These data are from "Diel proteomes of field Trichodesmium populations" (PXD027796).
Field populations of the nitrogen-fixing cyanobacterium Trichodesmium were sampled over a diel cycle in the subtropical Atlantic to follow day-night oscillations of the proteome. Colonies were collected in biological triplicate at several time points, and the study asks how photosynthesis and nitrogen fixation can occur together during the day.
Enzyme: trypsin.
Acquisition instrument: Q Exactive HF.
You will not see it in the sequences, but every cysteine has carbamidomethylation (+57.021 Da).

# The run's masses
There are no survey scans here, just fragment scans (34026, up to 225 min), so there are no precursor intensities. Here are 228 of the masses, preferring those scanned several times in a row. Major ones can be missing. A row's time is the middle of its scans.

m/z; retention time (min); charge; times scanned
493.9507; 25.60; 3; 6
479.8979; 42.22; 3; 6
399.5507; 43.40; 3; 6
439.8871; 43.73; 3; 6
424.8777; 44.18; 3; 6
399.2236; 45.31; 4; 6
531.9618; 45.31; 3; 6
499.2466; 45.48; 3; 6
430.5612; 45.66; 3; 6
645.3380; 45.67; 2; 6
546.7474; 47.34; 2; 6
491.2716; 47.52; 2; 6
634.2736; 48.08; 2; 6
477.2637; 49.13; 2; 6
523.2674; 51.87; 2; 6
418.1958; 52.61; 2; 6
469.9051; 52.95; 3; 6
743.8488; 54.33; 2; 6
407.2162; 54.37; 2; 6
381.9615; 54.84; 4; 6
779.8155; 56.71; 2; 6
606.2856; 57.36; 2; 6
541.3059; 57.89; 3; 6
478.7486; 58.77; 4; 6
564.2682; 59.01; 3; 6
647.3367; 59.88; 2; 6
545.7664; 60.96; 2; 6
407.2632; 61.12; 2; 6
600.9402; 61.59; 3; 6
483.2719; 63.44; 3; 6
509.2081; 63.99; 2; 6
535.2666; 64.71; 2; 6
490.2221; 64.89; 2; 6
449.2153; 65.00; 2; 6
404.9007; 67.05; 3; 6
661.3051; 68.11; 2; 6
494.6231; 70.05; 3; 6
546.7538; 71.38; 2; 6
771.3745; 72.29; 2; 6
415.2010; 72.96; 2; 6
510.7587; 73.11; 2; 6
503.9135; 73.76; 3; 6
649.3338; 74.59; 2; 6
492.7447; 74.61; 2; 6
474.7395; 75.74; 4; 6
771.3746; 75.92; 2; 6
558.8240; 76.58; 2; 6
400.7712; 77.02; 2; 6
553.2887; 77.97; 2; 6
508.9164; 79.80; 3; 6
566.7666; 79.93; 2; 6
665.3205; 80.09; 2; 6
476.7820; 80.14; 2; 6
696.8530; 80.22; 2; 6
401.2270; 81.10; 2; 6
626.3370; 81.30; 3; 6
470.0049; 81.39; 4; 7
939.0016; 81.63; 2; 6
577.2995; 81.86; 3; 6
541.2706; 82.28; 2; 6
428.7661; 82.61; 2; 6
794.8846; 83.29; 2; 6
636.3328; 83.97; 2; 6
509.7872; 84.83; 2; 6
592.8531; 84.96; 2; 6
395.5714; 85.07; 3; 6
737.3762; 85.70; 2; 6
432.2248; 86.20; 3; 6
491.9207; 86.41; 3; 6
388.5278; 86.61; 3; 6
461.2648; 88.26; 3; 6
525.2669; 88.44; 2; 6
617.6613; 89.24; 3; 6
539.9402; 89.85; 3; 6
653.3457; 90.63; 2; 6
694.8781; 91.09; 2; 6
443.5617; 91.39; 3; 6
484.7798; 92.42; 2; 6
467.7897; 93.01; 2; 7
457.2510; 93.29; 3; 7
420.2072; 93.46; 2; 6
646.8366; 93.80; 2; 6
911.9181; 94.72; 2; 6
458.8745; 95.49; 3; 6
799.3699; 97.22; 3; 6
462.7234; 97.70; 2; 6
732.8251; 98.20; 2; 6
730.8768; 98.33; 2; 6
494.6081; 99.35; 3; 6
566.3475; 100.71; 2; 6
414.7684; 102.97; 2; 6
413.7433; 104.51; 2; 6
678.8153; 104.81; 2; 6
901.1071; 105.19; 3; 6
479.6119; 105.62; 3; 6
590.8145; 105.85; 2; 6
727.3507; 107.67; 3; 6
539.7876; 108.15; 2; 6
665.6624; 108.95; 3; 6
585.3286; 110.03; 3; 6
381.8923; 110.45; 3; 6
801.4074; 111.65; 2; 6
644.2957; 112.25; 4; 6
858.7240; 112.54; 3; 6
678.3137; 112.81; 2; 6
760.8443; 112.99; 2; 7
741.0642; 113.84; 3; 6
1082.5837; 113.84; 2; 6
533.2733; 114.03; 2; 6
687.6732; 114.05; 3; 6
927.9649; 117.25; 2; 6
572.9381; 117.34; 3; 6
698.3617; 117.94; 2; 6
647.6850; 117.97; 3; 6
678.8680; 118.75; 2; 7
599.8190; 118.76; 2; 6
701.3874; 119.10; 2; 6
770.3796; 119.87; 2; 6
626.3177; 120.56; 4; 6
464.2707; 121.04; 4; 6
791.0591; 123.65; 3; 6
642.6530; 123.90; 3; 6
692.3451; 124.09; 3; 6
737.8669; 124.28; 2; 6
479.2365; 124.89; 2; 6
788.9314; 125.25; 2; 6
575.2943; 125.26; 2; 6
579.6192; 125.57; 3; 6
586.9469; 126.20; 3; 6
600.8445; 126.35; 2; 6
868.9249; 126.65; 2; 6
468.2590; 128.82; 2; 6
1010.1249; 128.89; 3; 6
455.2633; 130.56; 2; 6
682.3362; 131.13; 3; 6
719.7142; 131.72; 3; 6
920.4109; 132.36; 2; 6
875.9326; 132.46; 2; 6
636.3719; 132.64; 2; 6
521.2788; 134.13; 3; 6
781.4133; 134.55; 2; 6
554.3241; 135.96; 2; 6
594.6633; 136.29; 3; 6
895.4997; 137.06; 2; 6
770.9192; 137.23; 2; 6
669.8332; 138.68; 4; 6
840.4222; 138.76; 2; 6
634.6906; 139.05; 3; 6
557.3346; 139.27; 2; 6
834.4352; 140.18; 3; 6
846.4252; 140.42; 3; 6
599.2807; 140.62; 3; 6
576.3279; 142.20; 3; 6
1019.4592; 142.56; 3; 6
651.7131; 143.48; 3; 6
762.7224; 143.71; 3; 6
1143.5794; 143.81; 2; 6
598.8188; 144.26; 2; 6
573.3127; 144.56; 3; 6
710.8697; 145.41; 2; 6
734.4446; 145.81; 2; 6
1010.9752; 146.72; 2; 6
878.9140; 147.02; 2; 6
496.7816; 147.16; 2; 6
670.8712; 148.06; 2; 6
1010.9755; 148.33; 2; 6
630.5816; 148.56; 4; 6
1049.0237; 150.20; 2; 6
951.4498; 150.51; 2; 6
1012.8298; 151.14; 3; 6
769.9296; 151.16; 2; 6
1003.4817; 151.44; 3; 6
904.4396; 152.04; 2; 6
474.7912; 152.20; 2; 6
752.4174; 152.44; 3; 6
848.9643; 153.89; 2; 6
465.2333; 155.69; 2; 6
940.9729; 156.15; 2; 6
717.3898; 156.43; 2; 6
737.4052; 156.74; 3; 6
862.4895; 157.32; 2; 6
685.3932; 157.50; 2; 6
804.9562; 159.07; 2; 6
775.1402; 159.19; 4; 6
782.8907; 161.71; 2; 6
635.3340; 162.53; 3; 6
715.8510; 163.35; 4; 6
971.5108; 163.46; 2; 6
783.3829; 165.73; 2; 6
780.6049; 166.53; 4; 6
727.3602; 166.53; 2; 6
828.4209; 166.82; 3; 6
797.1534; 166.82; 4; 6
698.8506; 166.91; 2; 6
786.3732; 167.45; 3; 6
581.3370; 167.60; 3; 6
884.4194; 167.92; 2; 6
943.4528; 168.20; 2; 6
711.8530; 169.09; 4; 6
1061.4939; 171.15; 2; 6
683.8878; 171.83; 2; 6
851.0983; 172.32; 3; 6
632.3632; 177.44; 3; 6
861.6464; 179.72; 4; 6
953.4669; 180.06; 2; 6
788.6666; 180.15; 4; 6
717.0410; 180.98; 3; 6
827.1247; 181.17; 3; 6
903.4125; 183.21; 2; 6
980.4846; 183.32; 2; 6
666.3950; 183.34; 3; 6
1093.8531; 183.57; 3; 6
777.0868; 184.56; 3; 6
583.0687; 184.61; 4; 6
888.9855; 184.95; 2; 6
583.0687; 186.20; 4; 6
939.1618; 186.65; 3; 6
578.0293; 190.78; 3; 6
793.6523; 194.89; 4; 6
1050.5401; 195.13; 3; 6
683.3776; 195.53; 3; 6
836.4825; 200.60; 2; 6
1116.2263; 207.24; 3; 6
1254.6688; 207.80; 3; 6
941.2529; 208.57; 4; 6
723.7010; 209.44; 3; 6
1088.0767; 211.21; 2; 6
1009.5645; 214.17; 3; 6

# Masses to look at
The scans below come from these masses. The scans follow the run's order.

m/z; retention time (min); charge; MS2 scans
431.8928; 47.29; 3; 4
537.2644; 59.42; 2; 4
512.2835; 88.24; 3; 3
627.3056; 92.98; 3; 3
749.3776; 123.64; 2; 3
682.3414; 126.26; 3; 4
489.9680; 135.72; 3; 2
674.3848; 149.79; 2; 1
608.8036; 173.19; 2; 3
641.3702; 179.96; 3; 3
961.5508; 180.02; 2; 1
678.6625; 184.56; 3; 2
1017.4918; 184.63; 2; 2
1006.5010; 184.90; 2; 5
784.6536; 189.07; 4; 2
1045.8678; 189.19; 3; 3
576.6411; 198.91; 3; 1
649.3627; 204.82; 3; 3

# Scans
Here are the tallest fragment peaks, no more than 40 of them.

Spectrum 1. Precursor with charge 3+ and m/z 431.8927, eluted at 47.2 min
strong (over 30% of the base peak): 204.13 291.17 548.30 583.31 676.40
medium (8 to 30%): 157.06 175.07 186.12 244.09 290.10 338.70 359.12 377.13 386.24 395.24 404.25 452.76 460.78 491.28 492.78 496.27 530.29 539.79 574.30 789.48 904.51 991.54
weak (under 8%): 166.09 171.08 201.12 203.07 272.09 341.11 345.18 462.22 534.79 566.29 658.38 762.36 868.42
Assigned peaks: 204.13 y2; 291.17 y3; 404.25 y4; 491.28 y5; 548.30 y6; 676.40 y7; 338.70 y7++; 789.48 y8; 395.24 y8++; 904.51 y9; 452.76 y9++; 991.54 y10; 496.27 y10++; 539.79 y11++; 583.31 y12++; 186.12 y2-H2O; 386.24 y4-H2O; 530.29 y6-H2O; 658.38 y7-H2O; 574.30 y12-H2O++; 157.06 int SS-H2O; 175.07 int SS; 201.12 int SL; 203.07 int SD; 272.09 int SSD-H2O; 290.10 int SSD; 345.18 int GSLS; 377.13 int SSSD
Peptide matches:
1. GASSSDLKGSLSGK (99%)

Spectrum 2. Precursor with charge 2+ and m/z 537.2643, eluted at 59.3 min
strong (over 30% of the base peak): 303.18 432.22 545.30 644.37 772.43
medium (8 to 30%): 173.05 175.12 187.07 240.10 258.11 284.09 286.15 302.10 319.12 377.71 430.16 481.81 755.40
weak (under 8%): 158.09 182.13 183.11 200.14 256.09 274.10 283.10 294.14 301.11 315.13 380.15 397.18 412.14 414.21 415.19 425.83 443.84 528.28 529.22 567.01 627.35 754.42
Assigned peaks: 175.12 y1; 303.18 y2; 432.22 y3; 545.30 y4; 644.37 y5; 772.43 y6; 173.05 b2; 302.10 b3; 430.16 b4; 529.22 b5; 158.09 y1-NH3; 286.15 y2-NH3; 414.21 y3-H2O; 415.19 y3-NH3; 528.28 y4-NH3; 627.35 y5-NH3; 754.42 y6-H2O; 755.40 y6-NH3; 377.71 y6-H2O++; 284.09 b3-H2O; 412.14 b4-H2O; 274.10 a3; 187.07 int GE; 240.10 int EQ-H2O; 258.11 int EQ; 315.13 int GEQ
Peptide matches:
1. DGEQVLEQR (99%)

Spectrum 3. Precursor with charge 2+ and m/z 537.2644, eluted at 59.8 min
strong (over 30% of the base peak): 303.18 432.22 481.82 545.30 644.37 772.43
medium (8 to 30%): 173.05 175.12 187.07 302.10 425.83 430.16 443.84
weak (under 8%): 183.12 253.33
Same precursor as scan 2. The peaks in common include scan 2's b3, b4, y1, y2, y3, y4, y5 and y6.
Assigned peaks: 175.12 y1; 303.18 y2; 432.22 y3; 545.30 y4; 644.37 y5; 772.43 y6; 173.05 b2; 302.10 b3; 430.16 b4; 187.07 int GE
Peptide matches:
1. DGEQVLEQR (99%)

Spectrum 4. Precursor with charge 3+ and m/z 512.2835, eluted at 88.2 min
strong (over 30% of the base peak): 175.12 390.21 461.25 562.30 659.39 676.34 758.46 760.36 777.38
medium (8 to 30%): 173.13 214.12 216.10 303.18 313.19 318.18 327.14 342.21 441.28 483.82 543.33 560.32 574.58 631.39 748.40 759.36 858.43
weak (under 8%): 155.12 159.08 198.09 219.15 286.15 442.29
Assigned peaks: 175.12 y1; 303.18 y2; 390.21 y3; 461.25 y4; 562.30 y5; 676.34 y6; 777.38 y7; 342.21 b4; 441.28 b5; 659.39 b7; 758.46 b8; 286.15 y2-NH3; 760.36 y7-NH3; 631.39 a7; 159.08 int AS; 198.09 int TN-H2O; 214.12 int AAA; 216.10 int TN; 313.19 int AAAV; 318.18 int VAF
Peptide matches:
1. KAAAVAFVTNTASQR (99%)

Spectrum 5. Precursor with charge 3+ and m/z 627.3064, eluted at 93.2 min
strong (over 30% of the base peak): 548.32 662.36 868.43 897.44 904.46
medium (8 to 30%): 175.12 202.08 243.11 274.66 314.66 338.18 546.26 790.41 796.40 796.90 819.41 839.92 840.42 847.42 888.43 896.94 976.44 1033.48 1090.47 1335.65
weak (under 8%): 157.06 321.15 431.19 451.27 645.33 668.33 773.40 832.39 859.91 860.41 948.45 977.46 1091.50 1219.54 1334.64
Assigned peaks: 175.12 y1; 338.18 y2; 451.27 y3; 548.32 y4; 274.66 y4++; 662.36 y5; 790.41 y6; 904.46 y8; 1334.64 y12; 796.40 y14++; 839.92 y15++; 868.43 y16++; 896.94 y17++; 202.08 b3; 546.26 b6; 976.44 b10; 321.15 y2-NH3; 645.33 y5-NH3; 773.40 y6-NH3; 859.91 y16-NH3++; 888.43 y17-NH3++; 948.45 a10; 243.11 int QN; 431.19 int PGFE; 840.42 y15++ 13C; 860.41 y16-NH3++ 13C
Peptide matches:
1. SGGSTRPGFEGGQNPLYR (99%)

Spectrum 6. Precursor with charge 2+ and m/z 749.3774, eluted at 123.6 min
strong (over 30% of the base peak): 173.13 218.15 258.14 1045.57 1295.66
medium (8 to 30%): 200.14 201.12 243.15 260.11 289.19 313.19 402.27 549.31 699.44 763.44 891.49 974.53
Assigned peaks: 218.15 y2; 289.19 y3; 402.27 y4; 763.44 y7; 891.49 y8; 201.12 b2; 258.14 b3; 200.14 y2-H2O; 699.44 y7-CH4SO; 974.53 y9-CH4SO; 1045.57 y10-CH4SO; 173.13 a2; 260.11 int GMA
Peptide matches:
1. SIGMAM(+15.99)QTLM(+15.99)LAAK (85%)
2. SIGM(+15.99)AMQTLM(+15.99)LAAK (10%)
The doubt is over which residue is modified.

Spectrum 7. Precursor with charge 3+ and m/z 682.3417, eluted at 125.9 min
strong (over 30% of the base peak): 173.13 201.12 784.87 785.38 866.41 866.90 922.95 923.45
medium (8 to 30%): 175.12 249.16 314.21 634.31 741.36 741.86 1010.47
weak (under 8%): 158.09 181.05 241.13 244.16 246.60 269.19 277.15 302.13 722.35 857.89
Assigned peaks: 175.12 y1; 741.36 y13++; 784.87 y14++; 866.41 y15++; 922.95 y16++; 201.12 b2; 314.21 b3; 158.09 y1-NH3; 857.89 y15-NH3++; 173.13 a2; 249.16 int LY-CO; 277.15 int LY; 741.86 y13++ 13C; 785.38 y14++ 13C; 866.90 y15++ 13C; 923.45 y16++ 13C
Peptide matches:
1. SLLYSDITRPGGNMYTTR (40%)
2. SLLYSDVTR(+14.02)PGGNMYTTR (5%)
More than one peptide fits the precursor and some of the fragments.

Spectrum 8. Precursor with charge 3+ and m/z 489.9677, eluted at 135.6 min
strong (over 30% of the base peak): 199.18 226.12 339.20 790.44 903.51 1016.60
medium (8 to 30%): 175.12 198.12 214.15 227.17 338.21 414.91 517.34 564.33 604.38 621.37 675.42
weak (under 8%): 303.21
Assigned peaks: 175.12 y1; 303.21 y2; 517.34 y4; 604.38 y5; 675.42 y6; 338.21 y6++; 790.44 y7; 1016.60 y9; 227.17 b2; 564.33 y10-NH3++; 199.18 a2; 198.12 int PQ-CO; 226.12 int PQ; 339.20 int LPQ
Peptide matches:
1. ILPQLIDASTLKR (99%)

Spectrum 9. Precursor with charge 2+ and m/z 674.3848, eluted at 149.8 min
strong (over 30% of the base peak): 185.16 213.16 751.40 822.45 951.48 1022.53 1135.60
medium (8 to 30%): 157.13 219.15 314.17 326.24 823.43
Assigned peaks: 751.40 y6; 822.45 y7; 951.48 y8; 1022.53 y9; 1135.60 y10; 213.16 b2; 326.24 b3; 185.16 a2; 314.17 int LAE
Peptide matches:
1. LVLAEAYSNVIR (90%)

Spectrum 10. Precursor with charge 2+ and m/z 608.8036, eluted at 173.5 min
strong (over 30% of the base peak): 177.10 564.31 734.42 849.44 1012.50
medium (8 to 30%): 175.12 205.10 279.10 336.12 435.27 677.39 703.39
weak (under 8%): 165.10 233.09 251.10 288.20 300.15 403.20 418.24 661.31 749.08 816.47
Assigned peaks: 175.12 y1; 288.20 y2; 435.27 y3; 564.31 y4; 677.39 y5; 734.42 y6; 849.44 y7; 1012.50 y8; 205.10 b2; 418.24 y3-NH3; 177.10 a2; 251.10 int YD-CO; 279.10 int YD; 300.15 int GLE; 336.12 int YDG
Peptide matches:
1. GFYDGLEFIR (99%)

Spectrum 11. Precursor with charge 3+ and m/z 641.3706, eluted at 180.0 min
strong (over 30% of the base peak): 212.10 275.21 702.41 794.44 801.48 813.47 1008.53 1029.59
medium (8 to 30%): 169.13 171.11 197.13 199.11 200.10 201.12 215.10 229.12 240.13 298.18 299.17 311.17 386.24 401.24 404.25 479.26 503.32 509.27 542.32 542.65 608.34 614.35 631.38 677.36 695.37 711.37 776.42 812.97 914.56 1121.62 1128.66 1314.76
Assigned peaks: 275.21 y2; 404.25 y3; 503.32 y4; 631.38 y5; 702.41 y6; 801.48 y7; 401.24 y7++; 914.56 y8; 1029.59 y9; 1128.66 y10; 1314.76 y12; 812.97 y15++; 542.32 y15+++; 197.13 b2; 298.18 b3; 509.27 b5; 608.34 b6; 695.37 b7; 794.44 b8; 1008.53 b10; 1121.62 b11; 386.24 y3-H2O; 614.35 y5-NH3; 677.36 b7-H2O; 776.42 b8-H2O; 169.13 a2; 171.11 int VA; 199.11 int PT; 200.10 int AQ; 201.12 int DL-CO; 212.10 int PN; 215.10 int VD; 229.12 int DL; 299.17 int VAQ; 311.17 int PNV; 542.65 y15+++ 13C; 813.47 y15++ 13C
Peptide matches:
1. VPTPNVSVVDLVAQVEKK (90%)
2. PVTPNVSVVDLVAQVEKK (5%)
The peaks leave doubt about the order of one residue pair.

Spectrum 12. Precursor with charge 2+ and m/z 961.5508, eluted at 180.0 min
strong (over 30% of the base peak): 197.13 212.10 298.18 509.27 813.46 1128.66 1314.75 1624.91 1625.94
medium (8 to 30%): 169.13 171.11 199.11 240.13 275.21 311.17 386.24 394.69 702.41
Same neutral mass as scan 11, in a different charge state and at about the same time. Recurring here: scan 11's b2, b3, b5, y2, y6, y10 and y12.
Assigned peaks: 275.21 y2; 702.41 y6; 1128.66 y10; 1314.75 y12; 1624.91 y15; 197.13 b2; 298.18 b3; 509.27 b5; 386.24 y3-H2O; 169.13 a2; 171.11 int VA; 199.11 int PT; 212.10 int PN; 311.17 int PNV
Peptide matches:
1. VPTPNVSVVDLVAQVEKK (90%)

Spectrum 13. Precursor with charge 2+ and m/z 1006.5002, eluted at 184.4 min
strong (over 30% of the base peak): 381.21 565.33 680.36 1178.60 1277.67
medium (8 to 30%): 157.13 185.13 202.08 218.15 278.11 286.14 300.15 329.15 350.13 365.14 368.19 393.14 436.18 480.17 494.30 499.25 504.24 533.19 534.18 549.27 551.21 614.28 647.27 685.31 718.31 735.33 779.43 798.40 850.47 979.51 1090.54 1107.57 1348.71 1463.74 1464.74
Assigned peaks: 218.15 y2; 381.21 y3; 494.30 y4; 565.33 y5; 680.36 y6; 779.43 y7; 850.47 y8; 979.51 y9; 1107.57 y10; 1178.60 y11; 1277.67 y12; 1348.71 y13; 1463.74 y14; 185.13 b2; 549.27 b5; 735.33 b7; 1090.54 y10-NH3; 368.19 b4-H2O; 647.27 b6-NH3; 718.31 b7-NH3; 157.13 a2; 202.08 int SN; 278.11 int NY; 286.14 int DAV; 300.15 int EAV; 329.15 int AQE; 350.13 int YDA; 365.14 int SNY; 393.14 int NYD; 436.18 int ASNY; 480.17 int SNYD; 1464.74 y14 13C
Peptide matches:
1. LASNYDAVAQEAVDAIYAK (99%)

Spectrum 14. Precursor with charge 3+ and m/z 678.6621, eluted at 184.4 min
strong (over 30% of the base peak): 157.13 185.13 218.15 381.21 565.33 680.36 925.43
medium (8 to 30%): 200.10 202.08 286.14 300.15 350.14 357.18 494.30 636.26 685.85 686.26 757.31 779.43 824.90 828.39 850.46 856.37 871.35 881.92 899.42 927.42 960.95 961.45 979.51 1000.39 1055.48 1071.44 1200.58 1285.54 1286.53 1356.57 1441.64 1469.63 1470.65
Assigned peaks: none made
Peptide matches: no reliable match

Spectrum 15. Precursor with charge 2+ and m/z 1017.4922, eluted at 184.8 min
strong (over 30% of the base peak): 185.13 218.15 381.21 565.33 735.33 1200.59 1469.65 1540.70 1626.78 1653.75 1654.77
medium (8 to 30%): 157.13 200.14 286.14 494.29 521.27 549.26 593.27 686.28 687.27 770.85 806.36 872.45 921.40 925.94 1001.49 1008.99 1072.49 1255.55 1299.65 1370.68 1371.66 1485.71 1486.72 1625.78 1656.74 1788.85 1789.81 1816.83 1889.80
Relative to scan 13, this peptide measures about 21.98 Da heavier. The peaks in common include scan 13's b2, b5, b7, y2, y3, y4 and y5. Shifted by that mass: scan 13's y8 to 872.45, y9 to 1001.49, y11 to 1200.59, y12 to 1299.65, y13 to 1370.68.
Assigned peaks: 218.15 y2; 381.21 y3; 494.29 y4; 565.33 y5; 872.45 y8; 1001.49 y9; 1200.59 y11; 1299.65 y12; 1370.68 y13; 1485.71 y14; 185.13 b2; 549.26 b5; 735.33 b7; 1469.65 b14; 1540.70 b15; 1653.75 b16; 1816.83 b17; 200.14 y2-H2O; 157.13 a2; 521.27 a5; 1625.78 a16; 1008.99 p-NH3++; 286.14 int DAV; 1486.72 y14 13C; 1626.78 a16 13C; 1654.77 b16 13C
Peptide matches:
1. LASNYDAVAQEAVDAIYAK + a sodium ion in place of a proton (+21.982 Da) (site open) (90%)

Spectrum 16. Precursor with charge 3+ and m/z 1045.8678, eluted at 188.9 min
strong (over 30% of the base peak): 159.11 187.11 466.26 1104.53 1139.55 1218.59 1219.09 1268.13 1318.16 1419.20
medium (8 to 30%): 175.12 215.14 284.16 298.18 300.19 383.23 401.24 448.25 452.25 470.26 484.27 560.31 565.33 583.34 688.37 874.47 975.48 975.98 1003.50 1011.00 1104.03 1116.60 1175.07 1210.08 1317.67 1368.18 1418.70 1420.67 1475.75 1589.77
Assigned peaks: 175.12 y1; 560.31 y5; 688.37 y6; 874.47 y8; 1003.50 y9; 1116.60 y10; 1418.70 y28++; 187.11 b2; 300.19 b3; 1175.07 b24++; 470.26 b5-H2O; 159.11 a2; 401.24 int VLST; 1419.20 y28++ 13C
Peptide matches:
1. SVLSTTVASADLAGRFPSGSDLESVQGSLQR (70%)
2. SVLTSTVASADLAGRFPSGSDLESVQGSLQR (20%)
The peaks leave doubt about the order of one residue pair.

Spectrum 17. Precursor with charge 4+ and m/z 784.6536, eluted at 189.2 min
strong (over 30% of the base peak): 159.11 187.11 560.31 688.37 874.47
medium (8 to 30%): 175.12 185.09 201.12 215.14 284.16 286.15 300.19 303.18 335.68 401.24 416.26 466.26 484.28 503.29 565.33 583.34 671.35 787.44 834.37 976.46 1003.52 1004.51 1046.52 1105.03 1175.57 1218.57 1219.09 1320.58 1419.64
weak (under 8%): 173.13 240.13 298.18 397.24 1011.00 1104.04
Assigned peaks: 175.12 y1; 303.18 y2; 416.26 y3; 503.29 y4; 560.31 y5; 688.37 y6; 787.44 y7; 874.47 y8; 1003.52 y9; 187.11 b2; 300.19 b3; 286.15 y2-NH3; 671.35 y6-NH3; 335.68 y6-H2O++; 159.11 a2; 173.13 int LS-CO; 185.09 int PS; 201.12 int LS; 401.24 int VLST
Peptide matches:
1. SVLSTTVASADLAGRFPSGSDLESVQGSLQR (90%)

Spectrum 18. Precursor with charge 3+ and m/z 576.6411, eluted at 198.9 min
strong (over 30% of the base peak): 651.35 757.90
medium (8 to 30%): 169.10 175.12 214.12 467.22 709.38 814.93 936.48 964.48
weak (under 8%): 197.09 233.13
Assigned peaks: none made
Peptide matches: no peptide assigned

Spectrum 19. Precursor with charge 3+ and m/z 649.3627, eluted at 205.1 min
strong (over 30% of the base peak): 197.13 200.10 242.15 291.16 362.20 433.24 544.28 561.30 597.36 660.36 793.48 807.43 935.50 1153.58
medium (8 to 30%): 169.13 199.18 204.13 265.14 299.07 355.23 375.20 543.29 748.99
Assigned peaks: 204.13 y2; 291.16 y3; 362.20 y4; 433.24 y5; 561.30 y6; 660.36 y7; 807.43 y8; 935.50 y9; 1153.58 y11; 242.15 b2; 355.23 b3; 597.36 b5; 793.48 b7; 543.29 y6-H2O; 544.28 y6-NH3; 169.13 int PV-CO; 197.13 int PV; 200.10 int AQ; 375.20 int QFV
Peptide matches:
1. QILIEPVFAQFVQAASGK (99%)

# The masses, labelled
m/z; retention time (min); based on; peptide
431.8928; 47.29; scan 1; GASSSDLKGSLSGK
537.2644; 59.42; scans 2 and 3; DGEQVLEQR
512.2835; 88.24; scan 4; KAAAVAFVTNTASQR
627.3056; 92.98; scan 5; SGGSTRPGFEGGQNPLYR
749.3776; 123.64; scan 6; SIGMAM(+15.99)QTLM(+15.99)LAAK (site uncertain)
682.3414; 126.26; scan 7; SLLYSDITRPGGNMYTTR (only a guess)
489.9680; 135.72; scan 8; ILPQLIDASTLKR
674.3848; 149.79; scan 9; LVLAEAYSNVIR
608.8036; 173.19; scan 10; GFYDGLEFIR
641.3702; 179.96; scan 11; VPTPNVSVVDLVAQVEKK
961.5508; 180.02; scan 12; VPTPNVSVVDLVAQVEKK
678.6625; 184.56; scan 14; unlabelled
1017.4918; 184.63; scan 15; LASNYDAVAQEAVDAIYAK with a sodium ion in place of a proton (+21.982 Da); the site is not settled
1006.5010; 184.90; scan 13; LASNYDAVAQEAVDAIYAK
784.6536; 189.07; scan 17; SVLSTTVASADLAGRFPSGSDLESVQGSLQR
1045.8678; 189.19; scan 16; SVLSTTVASADLAGRFPSGSDLESVQGSLQR (uncertain)
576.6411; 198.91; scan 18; unlabelled
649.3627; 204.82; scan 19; QILIEPVFAQFVQAASGK